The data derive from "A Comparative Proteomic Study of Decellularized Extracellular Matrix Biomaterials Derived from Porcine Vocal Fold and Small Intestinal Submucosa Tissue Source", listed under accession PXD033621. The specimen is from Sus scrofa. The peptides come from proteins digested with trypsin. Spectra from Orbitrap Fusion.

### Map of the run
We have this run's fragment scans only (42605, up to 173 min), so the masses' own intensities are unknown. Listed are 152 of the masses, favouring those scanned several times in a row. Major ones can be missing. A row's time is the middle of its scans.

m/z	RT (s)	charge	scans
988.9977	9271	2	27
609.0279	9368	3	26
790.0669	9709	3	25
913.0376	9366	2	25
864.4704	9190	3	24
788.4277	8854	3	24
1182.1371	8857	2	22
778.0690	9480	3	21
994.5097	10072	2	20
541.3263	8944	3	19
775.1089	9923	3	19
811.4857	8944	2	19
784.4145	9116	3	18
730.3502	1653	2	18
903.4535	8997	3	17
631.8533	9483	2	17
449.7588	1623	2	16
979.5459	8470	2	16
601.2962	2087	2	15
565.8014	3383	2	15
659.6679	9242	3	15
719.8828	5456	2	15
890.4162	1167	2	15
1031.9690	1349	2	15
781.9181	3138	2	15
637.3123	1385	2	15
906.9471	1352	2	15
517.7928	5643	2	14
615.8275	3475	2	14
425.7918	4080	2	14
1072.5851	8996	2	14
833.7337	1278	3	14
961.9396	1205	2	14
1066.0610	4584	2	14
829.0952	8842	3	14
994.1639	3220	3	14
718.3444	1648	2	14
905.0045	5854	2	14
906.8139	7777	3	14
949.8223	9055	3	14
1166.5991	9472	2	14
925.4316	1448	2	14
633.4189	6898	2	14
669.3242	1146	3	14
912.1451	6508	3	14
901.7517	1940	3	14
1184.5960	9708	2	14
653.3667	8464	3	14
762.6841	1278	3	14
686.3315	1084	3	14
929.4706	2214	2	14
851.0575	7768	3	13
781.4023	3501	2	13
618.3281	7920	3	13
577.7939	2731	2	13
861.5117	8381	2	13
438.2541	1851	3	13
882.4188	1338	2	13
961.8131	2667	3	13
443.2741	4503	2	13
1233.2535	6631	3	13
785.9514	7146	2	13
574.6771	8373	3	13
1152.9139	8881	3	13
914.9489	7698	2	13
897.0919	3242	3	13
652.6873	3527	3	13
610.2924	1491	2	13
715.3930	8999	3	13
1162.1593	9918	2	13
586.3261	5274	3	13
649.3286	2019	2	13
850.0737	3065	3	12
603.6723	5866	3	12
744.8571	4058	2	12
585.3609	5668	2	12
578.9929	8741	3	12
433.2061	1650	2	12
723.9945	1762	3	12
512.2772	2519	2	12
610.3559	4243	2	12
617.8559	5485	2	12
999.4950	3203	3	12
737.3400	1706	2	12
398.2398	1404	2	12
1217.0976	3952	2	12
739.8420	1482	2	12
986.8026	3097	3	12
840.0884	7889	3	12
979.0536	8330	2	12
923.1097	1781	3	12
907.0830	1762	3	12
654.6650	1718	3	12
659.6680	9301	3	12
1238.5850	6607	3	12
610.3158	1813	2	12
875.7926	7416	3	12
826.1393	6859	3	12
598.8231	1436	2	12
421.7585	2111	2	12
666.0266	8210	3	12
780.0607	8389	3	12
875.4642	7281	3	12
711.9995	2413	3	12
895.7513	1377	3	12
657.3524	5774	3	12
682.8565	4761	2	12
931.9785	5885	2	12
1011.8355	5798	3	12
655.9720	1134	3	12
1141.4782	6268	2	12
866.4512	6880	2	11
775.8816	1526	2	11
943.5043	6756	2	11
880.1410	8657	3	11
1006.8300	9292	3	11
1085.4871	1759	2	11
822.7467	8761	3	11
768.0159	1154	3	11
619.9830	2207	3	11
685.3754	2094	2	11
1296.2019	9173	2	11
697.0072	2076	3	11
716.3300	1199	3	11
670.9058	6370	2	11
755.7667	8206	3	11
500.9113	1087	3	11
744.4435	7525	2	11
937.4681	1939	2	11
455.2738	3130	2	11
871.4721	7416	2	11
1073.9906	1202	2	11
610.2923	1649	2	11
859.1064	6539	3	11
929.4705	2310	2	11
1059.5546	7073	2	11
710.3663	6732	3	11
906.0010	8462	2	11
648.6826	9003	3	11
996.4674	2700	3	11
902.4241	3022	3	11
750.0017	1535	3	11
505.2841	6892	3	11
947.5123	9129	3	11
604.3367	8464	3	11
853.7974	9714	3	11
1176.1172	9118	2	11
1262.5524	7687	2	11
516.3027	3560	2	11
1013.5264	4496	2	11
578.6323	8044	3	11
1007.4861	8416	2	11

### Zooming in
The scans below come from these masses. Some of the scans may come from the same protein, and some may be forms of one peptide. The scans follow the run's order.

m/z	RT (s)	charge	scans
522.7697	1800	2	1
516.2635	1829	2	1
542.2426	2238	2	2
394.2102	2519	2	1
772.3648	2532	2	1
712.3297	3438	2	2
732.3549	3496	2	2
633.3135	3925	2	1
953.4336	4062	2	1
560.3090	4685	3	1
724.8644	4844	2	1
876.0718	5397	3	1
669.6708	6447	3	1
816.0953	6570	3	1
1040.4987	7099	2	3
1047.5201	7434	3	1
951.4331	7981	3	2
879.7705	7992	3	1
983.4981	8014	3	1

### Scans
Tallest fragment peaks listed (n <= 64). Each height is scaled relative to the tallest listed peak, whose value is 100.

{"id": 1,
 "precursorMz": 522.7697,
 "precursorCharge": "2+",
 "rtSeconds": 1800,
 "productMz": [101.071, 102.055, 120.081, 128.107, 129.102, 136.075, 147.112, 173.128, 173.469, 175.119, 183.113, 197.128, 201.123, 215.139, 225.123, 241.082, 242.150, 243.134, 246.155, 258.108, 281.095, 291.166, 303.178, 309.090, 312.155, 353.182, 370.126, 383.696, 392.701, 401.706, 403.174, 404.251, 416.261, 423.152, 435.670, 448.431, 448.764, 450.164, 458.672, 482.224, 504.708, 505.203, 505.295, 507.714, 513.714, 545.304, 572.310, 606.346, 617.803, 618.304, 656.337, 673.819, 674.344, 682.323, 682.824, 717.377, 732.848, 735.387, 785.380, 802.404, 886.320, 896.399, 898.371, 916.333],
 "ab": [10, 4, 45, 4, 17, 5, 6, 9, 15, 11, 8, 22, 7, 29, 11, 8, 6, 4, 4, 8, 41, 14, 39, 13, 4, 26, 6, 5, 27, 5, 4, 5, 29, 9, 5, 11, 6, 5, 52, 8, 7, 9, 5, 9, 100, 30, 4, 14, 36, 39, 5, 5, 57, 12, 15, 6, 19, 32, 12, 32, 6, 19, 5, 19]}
Annotated peaks: 101.07 = immonium Q; 102.06 = a1; 175.12 = y1; 215.14 = a2; 225.12 = b2-18; 242.15 = internal LGA; 243.13 = b2; 246.16 = y2; 303.18 = y3; 353.18 = b3-18; 392.70 = y7-18^2+; 401.71 = y7^2+; 416.26 = y4; 482.22 = b4-18; 545.30 = y5; 656.34 = y6-18; 674.34 = y6; 785.38 = y7-17; 802.40 = y7
Top hit: ELQEELGAR
Est. probability: 99%
Runners-up: nothing close
Likely also present: FC(cm)ETTIGSK (2+), giving 147.11 = y1; 291.17 = y3; 309.09 = b2; 404.25 = y4; 505.30 = y5; 606.35 = y6; 735.39 = y7; 896.40 = y8

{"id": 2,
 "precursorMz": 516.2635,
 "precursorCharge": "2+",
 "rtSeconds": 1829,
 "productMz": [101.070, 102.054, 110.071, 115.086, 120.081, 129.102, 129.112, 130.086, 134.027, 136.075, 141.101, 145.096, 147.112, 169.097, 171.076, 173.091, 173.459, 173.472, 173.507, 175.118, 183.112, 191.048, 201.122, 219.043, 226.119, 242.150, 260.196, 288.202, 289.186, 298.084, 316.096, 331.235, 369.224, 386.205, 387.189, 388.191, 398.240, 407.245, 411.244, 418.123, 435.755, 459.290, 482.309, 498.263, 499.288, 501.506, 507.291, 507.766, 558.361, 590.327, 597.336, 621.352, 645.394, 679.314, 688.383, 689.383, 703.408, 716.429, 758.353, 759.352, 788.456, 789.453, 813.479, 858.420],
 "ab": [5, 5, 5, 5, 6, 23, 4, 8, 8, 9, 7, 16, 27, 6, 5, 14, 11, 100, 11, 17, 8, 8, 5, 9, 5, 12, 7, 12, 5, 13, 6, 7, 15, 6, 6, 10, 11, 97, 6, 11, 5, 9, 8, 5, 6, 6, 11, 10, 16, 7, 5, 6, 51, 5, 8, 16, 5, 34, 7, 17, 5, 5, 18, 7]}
Annotated peaks: 101.07 = immonium Q; 129.10 = y1-18; 130.09 = y1-17; 134.03 = a1; 141.10 = internal PA-28; 147.11 = y1; 169.10 = internal PA; 191.05 = a2; 219.04 = b2; 226.12 = internal GPA; 260.20 = y2; 298.08 = b3-18; 316.10 = b3; 331.24 = y3; 386.21 = internal ASVQ; 398.24 = y8-18^2+; 407.25 = y8^2+; 435.76 = y9^2+; 459.29 = y4; 558.36 = y5; 645.39 = y6; 716.43 = y7; 813.48 = y8
Top hit: C(cm)GPASVQAIK
Est. probability: 99%
Runners-up: nothing close
Likely also present: TAVC(cm)DIPPR (2+), giving 173.09 = b2; 175.12 = y1; 369.22 = y3; 482.31 = y4; 597.34 = y5; 758.35 = y6

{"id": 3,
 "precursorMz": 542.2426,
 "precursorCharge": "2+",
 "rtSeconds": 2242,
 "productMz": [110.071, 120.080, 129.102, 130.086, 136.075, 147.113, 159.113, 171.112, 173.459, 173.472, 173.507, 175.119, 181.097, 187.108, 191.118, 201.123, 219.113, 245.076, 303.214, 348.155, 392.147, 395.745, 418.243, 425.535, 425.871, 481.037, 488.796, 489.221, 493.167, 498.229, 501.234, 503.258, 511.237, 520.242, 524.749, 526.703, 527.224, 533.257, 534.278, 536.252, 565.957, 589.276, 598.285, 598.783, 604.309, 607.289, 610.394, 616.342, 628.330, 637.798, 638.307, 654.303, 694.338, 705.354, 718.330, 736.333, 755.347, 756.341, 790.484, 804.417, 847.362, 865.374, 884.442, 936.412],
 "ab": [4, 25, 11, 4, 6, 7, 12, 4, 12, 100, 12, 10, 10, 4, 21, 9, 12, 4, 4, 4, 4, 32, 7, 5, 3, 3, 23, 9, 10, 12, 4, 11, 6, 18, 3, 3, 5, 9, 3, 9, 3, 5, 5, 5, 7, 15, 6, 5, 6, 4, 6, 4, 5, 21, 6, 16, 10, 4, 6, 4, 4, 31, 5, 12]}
Annotated peaks: 120.08 = immonium F; 175.12 = y1; 191.12 = a2; 219.11 = b2; 348.16 = b3; 536.25 = y4; 589.28 = y5-18; 607.29 = y5; 718.33 = y6-18; 736.33 = y6; 847.36 = y7-18; 865.37 = y7; 936.41 = y8
Top hit: FAEEAC(cm)SLR
Est. probability: 99%
Runners-up: nothing close

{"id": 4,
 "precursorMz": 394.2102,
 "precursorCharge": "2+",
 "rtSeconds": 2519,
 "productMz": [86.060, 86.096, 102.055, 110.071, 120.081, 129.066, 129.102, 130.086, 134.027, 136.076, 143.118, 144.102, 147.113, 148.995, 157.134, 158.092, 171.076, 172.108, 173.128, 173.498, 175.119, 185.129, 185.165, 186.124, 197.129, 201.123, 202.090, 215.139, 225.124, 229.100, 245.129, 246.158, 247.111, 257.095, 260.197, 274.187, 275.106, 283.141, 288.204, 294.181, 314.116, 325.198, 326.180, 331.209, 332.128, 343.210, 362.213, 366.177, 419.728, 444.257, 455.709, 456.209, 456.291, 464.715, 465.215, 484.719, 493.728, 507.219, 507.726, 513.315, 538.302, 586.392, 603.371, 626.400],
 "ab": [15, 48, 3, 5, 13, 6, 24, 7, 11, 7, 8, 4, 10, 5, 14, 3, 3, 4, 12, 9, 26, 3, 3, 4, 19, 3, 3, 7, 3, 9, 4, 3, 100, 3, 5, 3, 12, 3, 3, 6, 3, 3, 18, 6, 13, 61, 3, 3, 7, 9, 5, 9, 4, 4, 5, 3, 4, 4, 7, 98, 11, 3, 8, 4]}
Annotated peaks: 86.10 = immonium L/I; 134.03 = a1; 158.09 = y1-17; 175.12 = y1; 246.16 = y2; 247.11 = a2; 257.10 = b2-18; 275.11 = b2; 314.12 = b3-18; 325.20 = y3-18; 326.18 = y3-17; 332.13 = b3; 343.21 = y3; 456.29 = y4; 513.32 = y5; 626.40 = y6
Top hit: C(cm)LGIPAR
Est. probability: 99%
Runners-up: nothing close

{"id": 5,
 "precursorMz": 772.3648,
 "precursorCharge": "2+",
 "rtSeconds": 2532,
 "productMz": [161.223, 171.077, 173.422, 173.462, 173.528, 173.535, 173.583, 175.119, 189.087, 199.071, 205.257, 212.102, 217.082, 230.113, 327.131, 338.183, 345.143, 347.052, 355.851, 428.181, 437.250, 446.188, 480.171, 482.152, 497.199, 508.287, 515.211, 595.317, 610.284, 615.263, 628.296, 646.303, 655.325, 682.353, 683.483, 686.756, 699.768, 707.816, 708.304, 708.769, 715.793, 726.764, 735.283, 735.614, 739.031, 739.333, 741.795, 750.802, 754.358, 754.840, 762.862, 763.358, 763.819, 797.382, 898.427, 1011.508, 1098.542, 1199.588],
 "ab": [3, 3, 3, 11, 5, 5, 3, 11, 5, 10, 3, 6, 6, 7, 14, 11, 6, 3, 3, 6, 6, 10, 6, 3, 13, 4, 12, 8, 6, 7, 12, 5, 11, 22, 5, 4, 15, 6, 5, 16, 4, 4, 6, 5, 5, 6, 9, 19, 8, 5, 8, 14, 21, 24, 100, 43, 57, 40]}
Annotated peaks: 175.12 = y1; 189.09 = a2; 199.07 = b2-18; 212.10 = internal TQ-18; 217.08 = b2; 230.11 = internal TQ; 327.13 = b3-18; 338.18 = y2; 345.14 = b3; 428.18 = b4-18; 437.25 = y3; 446.19 = b4; 508.29 = y4; 515.21 = b5-18; 595.32 = y5; 628.30 = b6-18; 646.30 = b6; 655.33 = y12-18^2+; 682.35 = y6; 763.36 = prec-18^2+; 797.38 = y7; 898.43 = y8; 1011.51 = y9; 1098.54 = y10; 1199.59 = y11
Top hit: DTQTSITDSSAVYR
Est. probability: 99%
Runners-up: nothing close

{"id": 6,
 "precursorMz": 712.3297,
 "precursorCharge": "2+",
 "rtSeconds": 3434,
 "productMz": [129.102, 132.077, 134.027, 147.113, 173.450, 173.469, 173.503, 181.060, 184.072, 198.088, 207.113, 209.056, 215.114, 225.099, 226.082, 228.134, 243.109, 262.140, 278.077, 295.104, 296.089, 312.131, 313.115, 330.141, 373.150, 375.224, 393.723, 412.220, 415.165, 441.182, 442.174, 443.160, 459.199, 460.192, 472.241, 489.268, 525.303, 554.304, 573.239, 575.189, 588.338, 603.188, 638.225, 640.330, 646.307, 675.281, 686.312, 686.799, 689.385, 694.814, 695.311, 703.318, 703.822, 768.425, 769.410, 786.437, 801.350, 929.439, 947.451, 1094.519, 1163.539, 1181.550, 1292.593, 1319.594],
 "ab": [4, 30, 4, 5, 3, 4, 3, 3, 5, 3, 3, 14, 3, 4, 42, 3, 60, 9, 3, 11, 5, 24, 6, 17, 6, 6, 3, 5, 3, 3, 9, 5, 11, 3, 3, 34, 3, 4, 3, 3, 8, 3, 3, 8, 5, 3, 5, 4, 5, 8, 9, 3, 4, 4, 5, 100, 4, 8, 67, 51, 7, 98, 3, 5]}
Annotated peaks: 129.10 = y1-18; 147.11 = y1; 215.11 = a2; 225.10 = b2-18; 226.08 = b2-17; 228.13 = internal NL; 243.11 = b2; 262.14 = y2; 312.13 = b3-18; 313.12 = b3-17; 330.14 = b3; 375.22 = y3; 393.72 = y7^2+; 412.22 = internal PTVN; 459.20 = b4-18; 472.24 = y4-17; 489.27 = y4; 525.30 = internal PTVNL; 588.34 = y5; 638.23 = b5; 640.33 = internal PTVNLD; 646.31 = y11-18^2+; 689.39 = y6; 703.82 = prec-17^2+; 768.43 = y7-18; 769.41 = y7-17; 786.44 = y7; 929.44 = y8-18; 947.45 = y8; 1094.52 = y9; 1163.54 = y10-18; 1181.55 = y10; 1292.59 = y11-17
Top hit: NQSFC(cm)PTVNLDK
Est. probability: 99%
Runners-up: nothing close

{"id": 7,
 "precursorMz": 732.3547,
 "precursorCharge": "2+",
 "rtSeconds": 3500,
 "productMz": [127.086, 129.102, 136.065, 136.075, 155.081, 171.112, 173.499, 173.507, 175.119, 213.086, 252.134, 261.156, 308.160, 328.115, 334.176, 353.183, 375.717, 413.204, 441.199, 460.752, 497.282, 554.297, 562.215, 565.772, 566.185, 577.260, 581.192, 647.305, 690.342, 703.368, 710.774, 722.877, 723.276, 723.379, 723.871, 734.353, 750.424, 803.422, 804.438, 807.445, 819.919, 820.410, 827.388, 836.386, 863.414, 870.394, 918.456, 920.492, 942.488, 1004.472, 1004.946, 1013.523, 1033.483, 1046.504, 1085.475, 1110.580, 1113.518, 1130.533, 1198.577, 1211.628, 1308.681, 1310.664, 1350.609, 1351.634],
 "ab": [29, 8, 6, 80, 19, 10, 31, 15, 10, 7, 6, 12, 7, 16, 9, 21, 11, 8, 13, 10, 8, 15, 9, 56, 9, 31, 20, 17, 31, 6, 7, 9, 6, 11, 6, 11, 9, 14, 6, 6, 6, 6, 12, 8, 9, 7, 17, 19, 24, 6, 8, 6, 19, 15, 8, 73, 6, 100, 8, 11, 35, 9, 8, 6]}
Annotated peaks: 129.10 = y1-18; 136.08 = immonium Y; 171.11 = b2; 261.16 = y2; 328.12 = internal PDD; 334.18 = b3; 441.20 = internal PDDI; 565.77 = y10^2+; 577.26 = y5; 647.31 = y11^2+; 690.34 = y6; 803.42 = y7; 918.46 = y8; 1033.48 = y9; 1113.52 = y10-17; 1130.53 = y10; 1350.61 = y12
Top hit: IGYPDDIISNDNK
Est. probability: 99%
Runners-up: nothing close

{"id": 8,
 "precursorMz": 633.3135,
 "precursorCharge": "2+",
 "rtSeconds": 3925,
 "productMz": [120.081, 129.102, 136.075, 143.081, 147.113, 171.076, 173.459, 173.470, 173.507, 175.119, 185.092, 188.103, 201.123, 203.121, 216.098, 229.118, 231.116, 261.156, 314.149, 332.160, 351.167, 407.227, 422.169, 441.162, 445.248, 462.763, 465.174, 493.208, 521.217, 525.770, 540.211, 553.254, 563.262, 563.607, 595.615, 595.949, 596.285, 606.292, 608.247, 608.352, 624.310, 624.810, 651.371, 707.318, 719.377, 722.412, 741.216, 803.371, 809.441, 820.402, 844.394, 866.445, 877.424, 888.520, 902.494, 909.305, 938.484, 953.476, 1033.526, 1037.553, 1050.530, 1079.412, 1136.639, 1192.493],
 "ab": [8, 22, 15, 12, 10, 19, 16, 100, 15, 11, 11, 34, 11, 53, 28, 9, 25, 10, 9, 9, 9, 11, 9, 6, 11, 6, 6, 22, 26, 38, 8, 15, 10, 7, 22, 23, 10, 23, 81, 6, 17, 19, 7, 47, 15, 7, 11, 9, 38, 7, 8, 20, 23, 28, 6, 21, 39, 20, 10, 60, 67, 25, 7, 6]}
Annotated peaks: 120.08 = immonium F; 129.10 = y1-18; 147.11 = y1; 188.10 = a2; 216.10 = b2; 261.16 = y2; 314.15 = internal PSF-18; 332.16 = internal PSF; 422.17 = y3; 445.25 = internal PSFL; 493.21 = y4; 525.77 = y9^2+; 606.29 = y5; 624.31 = prec-18^2+; 624.81 = prec-18^2+ isotope; 719.38 = y6; 866.45 = y7; 953.48 = y8; 1050.53 = y9
Top hit: NTPSFLIAC(cm)NK
Est. probability: 99%
Runners-up: nothing close

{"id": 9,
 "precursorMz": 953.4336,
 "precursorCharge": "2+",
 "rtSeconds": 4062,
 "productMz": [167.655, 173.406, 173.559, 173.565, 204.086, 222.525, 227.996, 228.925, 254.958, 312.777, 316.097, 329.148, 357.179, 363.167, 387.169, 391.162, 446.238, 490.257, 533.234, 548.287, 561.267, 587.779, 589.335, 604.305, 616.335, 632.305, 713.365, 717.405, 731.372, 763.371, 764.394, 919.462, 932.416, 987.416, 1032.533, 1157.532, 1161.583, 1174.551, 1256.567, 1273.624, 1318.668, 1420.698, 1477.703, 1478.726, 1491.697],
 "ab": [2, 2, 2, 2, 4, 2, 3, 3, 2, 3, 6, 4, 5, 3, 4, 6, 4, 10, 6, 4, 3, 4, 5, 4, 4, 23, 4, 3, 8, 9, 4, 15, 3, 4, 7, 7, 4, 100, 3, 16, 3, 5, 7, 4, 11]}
Annotated peaks: 316.10 = b3; 548.29 = y4; 632.31 = y5-17; 763.37 = y7; 919.46 = y9; 987.42 = b9; 1032.53 = y10; 1161.58 = y11; 1491.70 = y14
Top hit: GPC(cm)VSENELGVGGTSQWK
Est. probability: 90%
Runners-up: nothing close
Likely also present: AAVDAGFVPNDMQVGQTGK (2+), giving 357.18 = b4; 731.37 = b8; 1174.55 = y11; 1273.62 = y12; 1477.70 = y14

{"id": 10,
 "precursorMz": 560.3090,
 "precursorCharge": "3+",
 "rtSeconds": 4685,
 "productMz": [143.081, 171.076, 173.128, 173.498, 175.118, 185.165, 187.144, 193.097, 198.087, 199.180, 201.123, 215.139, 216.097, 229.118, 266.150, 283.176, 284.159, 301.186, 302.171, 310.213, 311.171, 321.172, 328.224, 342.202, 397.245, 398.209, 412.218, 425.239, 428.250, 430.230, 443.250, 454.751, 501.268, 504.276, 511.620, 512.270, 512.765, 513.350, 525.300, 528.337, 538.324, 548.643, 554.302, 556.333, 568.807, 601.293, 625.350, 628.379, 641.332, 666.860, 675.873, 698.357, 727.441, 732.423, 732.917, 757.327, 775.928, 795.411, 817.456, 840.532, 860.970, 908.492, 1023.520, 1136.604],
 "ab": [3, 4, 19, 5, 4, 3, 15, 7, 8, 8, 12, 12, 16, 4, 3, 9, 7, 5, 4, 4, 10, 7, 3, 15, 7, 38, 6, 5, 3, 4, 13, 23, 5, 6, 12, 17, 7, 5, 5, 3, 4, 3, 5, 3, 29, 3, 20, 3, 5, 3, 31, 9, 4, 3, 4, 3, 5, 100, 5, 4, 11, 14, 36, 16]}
Annotated peaks: 173.13 = internal SL-28; 175.12 = y1; 187.14 = internal LT-28; 198.09 = b3-18; 201.12 = internal SL; 215.14 = internal LT; 216.10 = b3; 229.12 = internal ID; 284.16 = internal SLT-18; 302.17 = internal SLT; 310.21 = internal LTL-18; 311.17 = b4-18; 321.17 = y5^2+; 328.22 = internal LTL; 342.20 = internal LID; 398.21 = y7^2+; 412.22 = b5-18; 430.23 = b5; 443.25 = internal TLID; 454.75 = y8^2+; 504.28 = y4; 512.27 = y9^2+; 525.30 = b6-18; 554.30 = prec-18^3+; 568.81 = y10^2+; 625.35 = y11^2+; 641.33 = y5; 666.86 = y12-18^2+; 675.87 = y12^2+; 698.36 = y6; 732.42 = y13^2+; 775.93 = y14^2+; 795.41 = y7; 908.49 = y8; 1023.52 = y9; 1136.60 = y10
Top hit: GASLTLIDLPGHESLR
Est. probability: 99%
Runners-up: nothing close

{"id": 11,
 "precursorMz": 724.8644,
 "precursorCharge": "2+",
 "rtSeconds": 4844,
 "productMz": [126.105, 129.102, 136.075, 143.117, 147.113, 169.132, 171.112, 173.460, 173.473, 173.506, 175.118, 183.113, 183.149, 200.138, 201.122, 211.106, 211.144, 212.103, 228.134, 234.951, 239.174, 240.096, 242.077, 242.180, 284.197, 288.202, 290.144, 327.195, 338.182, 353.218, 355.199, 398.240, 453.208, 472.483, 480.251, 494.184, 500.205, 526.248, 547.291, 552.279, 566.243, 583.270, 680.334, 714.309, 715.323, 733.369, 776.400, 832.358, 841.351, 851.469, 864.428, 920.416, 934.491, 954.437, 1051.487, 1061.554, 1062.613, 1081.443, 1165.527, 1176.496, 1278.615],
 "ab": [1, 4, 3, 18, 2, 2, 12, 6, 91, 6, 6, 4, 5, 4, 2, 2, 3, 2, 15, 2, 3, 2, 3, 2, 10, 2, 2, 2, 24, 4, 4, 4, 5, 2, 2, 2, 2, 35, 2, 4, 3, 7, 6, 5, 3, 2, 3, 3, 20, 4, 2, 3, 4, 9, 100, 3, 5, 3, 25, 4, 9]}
Annotated peaks: 136.08 = immonium Y; 143.12 = a2; 171.11 = b2; 175.12 = y1; 183.15 = internal PL-28; 200.14 = internal LN-28; 211.14 = internal PL; 212.10 = internal NP; 228.13 = internal LN; 284.20 = b3; 338.18 = y2; 398.24 = b4; 453.21 = y3; 526.25 = y8^2+; 552.28 = y4; 583.27 = y9^2+; 680.33 = y5; 714.31 = internal PLC(cm)QVD; 841.35 = y6; 954.44 = y7; 1051.49 = y8; 1165.53 = y9; 1278.62 = y10
Top hit: AVLNPLC(cm)QVDYR
Est. probability: 99%
Runners-up: nothing close

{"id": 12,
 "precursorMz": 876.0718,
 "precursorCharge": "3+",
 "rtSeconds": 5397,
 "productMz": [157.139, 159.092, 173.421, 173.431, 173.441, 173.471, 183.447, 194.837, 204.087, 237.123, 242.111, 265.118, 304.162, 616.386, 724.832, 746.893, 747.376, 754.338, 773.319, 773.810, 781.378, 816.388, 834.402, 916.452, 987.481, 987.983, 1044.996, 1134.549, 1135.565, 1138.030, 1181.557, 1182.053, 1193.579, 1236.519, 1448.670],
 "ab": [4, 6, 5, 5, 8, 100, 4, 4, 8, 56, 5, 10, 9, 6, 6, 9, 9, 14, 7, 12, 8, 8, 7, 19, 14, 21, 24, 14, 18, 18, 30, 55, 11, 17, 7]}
Annotated peaks: 159.09 = immonium W; 237.12 = a2; 265.12 = b2; 304.16 = y2; 724.83 = y12^2+; 781.38 = y13^2+; 987.48 = y17^2+; 987.98 = y17^2+ isotope; 1045.00 = y18^2+; 1138.03 = y19^2+; 1181.56 = y20^2+; 1182.05 = y20^2+ isotope; 1236.52 = y10; 1448.67 = y12
Top hit: TYSWDNAQVILVGNKC(cm)DLEDER
Est. probability: 90%
Runners-up: nothing close

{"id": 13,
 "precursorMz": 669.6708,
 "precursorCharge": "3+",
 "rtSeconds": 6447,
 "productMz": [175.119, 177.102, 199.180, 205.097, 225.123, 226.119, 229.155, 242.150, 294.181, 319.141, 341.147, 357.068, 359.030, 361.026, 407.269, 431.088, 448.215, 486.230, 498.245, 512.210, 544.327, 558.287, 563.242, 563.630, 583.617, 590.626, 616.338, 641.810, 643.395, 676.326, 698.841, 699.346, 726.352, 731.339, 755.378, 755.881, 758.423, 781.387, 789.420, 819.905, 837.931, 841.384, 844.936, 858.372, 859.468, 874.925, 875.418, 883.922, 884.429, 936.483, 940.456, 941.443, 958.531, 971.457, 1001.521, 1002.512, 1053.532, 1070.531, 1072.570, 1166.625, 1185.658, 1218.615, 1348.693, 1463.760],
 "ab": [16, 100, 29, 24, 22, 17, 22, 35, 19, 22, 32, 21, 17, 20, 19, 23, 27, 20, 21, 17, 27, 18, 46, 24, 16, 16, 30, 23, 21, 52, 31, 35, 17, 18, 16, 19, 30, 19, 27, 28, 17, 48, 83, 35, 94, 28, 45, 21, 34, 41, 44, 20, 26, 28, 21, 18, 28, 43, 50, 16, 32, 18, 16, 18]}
Annotated peaks: 177.10 = a2; 205.10 = b2; 294.18 = y2; 319.14 = b3; 341.15 = internal PQD; 407.27 = y3; 544.33 = y4; 563.63 = y14^3+; 643.40 = y5; 731.34 = internal PQDYLN; 758.42 = y6; 844.94 = y14^2+; 859.47 = y7; 958.53 = y8; 1072.57 = y9; 1185.66 = y10; 1463.76 = y12
Top hit: GFNPQDYLNVTDVHLFK
Est. probability: 99%
Runners-up: nothing close

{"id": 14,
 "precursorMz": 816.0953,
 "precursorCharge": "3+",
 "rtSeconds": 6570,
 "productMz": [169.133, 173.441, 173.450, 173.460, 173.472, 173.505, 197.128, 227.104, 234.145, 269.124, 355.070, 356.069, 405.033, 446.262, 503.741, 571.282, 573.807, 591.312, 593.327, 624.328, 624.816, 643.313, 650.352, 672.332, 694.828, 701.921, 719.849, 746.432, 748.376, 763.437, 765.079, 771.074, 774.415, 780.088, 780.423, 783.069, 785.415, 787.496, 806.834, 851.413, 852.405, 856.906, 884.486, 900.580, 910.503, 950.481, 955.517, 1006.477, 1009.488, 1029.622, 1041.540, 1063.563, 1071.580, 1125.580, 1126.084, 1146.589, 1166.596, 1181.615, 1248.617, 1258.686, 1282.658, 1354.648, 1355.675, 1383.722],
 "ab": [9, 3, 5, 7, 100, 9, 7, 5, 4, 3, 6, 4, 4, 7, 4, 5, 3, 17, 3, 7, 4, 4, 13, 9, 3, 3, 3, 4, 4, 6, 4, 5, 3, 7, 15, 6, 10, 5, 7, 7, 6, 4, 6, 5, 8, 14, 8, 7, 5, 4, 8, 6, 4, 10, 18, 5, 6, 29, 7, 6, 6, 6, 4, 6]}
Annotated peaks: 169.13 = a2; 197.13 = b2; 571.28 = y5; 591.31 = y11^2+; 593.33 = b6; 672.33 = y6; 783.07 = y22^3+; 785.42 = y7; 851.41 = b8; 884.49 = y8; 950.48 = b9; 955.52 = y9; 1063.56 = b10; 1125.58 = y21^2+; 1126.08 = y21^2+ isotope; 1146.59 = b11-18; 1181.62 = y11; 1282.66 = y12; 1383.72 = y13
Top hit: VPPEGLEEVLTTPEAVLTGHTEK
Est. probability: 99%
Runners-up: nothing close

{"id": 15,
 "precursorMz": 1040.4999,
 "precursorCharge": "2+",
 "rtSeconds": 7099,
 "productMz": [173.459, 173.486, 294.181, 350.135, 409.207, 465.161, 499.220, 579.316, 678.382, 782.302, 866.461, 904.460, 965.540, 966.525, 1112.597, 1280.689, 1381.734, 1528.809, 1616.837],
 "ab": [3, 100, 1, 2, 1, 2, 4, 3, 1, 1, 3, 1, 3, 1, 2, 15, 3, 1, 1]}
Annotated peaks: 294.18 = y2; 350.14 = b3; 409.21 = y3; 465.16 = b4; 579.32 = y5; 678.38 = y6; 782.30 = b7-18; 866.46 = y8; 1112.60 = y10; 1280.69 = y12; 1381.73 = y13; 1528.81 = y14
Top hit: YADDSFTPAFVSTVGIDFK
Est. probability: 99%
Runners-up: nothing close

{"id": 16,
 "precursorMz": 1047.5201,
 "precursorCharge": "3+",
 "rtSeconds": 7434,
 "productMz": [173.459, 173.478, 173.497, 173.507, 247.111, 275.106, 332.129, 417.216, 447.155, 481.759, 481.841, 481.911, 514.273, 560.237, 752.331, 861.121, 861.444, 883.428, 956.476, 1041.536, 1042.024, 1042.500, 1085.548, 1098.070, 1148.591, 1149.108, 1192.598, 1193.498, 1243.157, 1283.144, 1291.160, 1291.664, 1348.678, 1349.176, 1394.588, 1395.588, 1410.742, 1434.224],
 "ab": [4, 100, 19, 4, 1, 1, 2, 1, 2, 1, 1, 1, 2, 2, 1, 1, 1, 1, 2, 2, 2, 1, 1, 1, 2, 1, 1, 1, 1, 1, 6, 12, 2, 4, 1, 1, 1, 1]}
Annotated peaks: 247.11 = a2; 275.11 = b2; 332.13 = b3; 417.22 = y4; 514.27 = y5; 560.24 = b5; 956.48 = y17^2+; 1041.54 = y19^2+; 1098.07 = y20^2+; 1148.59 = y21^2+; 1291.16 = y24^2+; 1291.66 = y24^2+ isotope; 1348.68 = y25^2+; 1349.18 = y25^2+ isotope
Top hit: IC(cm)GLDPTSTLGIYFEVVNQHNAPVPQGGR
Est. probability: 90%
Runners-up: nothing close

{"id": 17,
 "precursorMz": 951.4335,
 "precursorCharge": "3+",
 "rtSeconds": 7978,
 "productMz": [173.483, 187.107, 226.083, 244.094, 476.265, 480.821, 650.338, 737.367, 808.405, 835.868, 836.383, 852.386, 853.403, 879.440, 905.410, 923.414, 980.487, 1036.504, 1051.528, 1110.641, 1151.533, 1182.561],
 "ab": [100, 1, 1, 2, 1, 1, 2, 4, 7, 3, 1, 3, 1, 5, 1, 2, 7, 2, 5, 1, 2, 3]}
Annotated peaks: 476.27 = y4; 650.34 = y6; 737.37 = y7; 808.41 = y8; 835.87 = b13^2+; 852.39 = b6; 879.44 = y9; 905.41 = b7-18; 923.41 = b7; 980.49 = y10; 1036.50 = b8; 1051.53 = y11; 1151.53 = b9; 1182.56 = y12
Top hit: EK(cm)LC(cm)YVALDFENEMATAASSSSLEK
Est. probability: 70%
Runners-up: nothing close

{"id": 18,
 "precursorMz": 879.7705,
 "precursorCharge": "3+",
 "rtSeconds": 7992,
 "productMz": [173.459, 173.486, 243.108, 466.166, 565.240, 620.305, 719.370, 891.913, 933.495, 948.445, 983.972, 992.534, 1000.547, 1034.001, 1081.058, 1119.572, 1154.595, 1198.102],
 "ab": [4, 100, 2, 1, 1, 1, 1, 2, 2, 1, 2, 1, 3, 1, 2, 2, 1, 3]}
Annotated peaks: 243.11 = b2; 620.31 = y5; 719.37 = y6; 933.50 = y8; 1000.55 = y17^2+; 1081.06 = y18^2+; 1119.57 = y9; 1154.60 = y19^2+; 1198.10 = y20^2+
Top hit: NQSFC(cm)PTVNLDKLWTLVSEQTR
Est. probability: 90%
Runners-up: nothing close

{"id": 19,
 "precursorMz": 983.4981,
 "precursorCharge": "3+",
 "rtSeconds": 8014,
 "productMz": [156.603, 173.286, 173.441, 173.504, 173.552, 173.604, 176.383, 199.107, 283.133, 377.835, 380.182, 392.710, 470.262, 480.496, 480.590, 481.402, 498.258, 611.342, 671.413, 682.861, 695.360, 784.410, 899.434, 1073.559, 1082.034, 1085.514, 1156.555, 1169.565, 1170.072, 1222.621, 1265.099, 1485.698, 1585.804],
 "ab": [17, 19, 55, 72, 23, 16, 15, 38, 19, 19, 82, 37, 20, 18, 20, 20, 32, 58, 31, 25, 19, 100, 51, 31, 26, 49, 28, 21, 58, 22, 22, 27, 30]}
Annotated peaks: 392.71 = y6^2+; 470.26 = a5; 498.26 = b5; 611.34 = b6; 784.41 = y6; 899.43 = y7; 1085.51 = y8; 1156.56 = y9; 1169.57 = y21^2+; 1170.07 = y21^2+ isotope; 1222.62 = b12; 1485.70 = y12
Top hit: LPDTALPTLQN(deam)GAAVTDLAWDPFDLHR
Est. probability: 85%
Runners-up: LPDTALPTLQ(deam)NGAAVTDLAWDPFDLHR (5%)

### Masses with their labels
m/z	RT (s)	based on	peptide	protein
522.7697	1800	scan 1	ELQEELGAR	IF rod domain-containing protein (A0A8D1IC22)
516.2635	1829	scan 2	C(cm)GPASVQAIK	F13A1
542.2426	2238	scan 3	FAEEAC(cm)SLR	IF rod domain-containing protein (A0A8D1IC22)
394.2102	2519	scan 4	C(cm)LGIPAR	F13A1
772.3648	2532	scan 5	DTQTSITDSSAVYR	Signal recognition particle receptor subunit beta (A0A8D1UFE7)
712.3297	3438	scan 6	NQSFC(cm)PTVNLDK	Large ribosomal subunit protein uL15 (A0A4X1SN08)
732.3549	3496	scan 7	IGYPDDIISNDNK	Neprilysin (A0A8D2ADQ3)
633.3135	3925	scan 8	NTPSFLIAC(cm)NK	Signal recognition particle receptor subunit beta (A0A8D1UFE7)
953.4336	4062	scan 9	GPC(cm)VSENELGVGGTSQWK	SEC23B
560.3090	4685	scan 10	GASLTLIDLPGHESLR	Signal recognition particle receptor subunit beta (A0A8D1UFE7)
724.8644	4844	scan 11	AVLNPLC(cm)QVDYR	a variant or close relative of SEC23B
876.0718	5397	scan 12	TYSWDNAQVILVGNKC(cm)DLEDER	RAB3D
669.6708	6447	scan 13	GFNPQDYLNVTDVHLFK	F13A1
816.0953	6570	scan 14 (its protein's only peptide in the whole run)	VPPEGLEEVLTTPEAVLTGHTEK	Coronin (A0A8D0PFH0) (rests on one peptide)
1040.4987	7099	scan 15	YADDSFTPAFVSTVGIDFK	RAB3D
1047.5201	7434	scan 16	IC(cm)GLDPTSTLGIYFEVVNQHNAPVPQGGR	SEC23B
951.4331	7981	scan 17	EK(cm)LC(cm)YVALDFENEMATAASSSSLEK (uncertain)	ACTA1, if the peptide is right
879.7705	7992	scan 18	NQSFC(cm)PTVNLDKLWTLVSEQTR	Large ribosomal subunit protein uL15 (A0A4X1SN08)
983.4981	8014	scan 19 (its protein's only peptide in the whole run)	LPDTALPTLQN(deam)GAAVTDLAWDPFDLHR	Coronin (A0A8D0PFH0) (rests on one peptide)

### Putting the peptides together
- Scans 1 and 3: 2 peptides of IF rod domain-containing protein (A0A8D1IC22). These scans cover residues 60-68 and 119-127 of its 1561 residues.
- Scans 2, 4 and 13: 3 peptides of Coagulation factor XIII A chain (F13A1, A0A8D0SF31). These scans cover residues 42-58, 331-337 and 413-422 of its 774 residues.
- Scans 5, 8 and 10: 3 peptides of Signal recognition particle receptor subunit beta (A0A8D1UFE7). These scans cover residues 163-176, 182-197 and 243-253 of its 343 residues.
- Scans 6 and 18: 2 peptides of Large ribosomal subunit protein uL15 (A0A4X1SN08). These scans cover residues 181-202 of its 263 residues.
- Scans 9, 11 and 16: 3 peptides of Protein transport protein SEC23 (SEC23B, F1SBH2) or of its close relatives.
- Scans 12 and 15: 2 peptides of Ras-related protein Rab-3 (RAB3D, A0A8D1ZCK9). These scans cover residues 42-60 and 122-143 of its 219 residues.
- Scans 14 and 19: 2 peptides of Coronin (A0A8D0PFH0). These scans cover residues 532-558 and 573-595 of its 963 residues.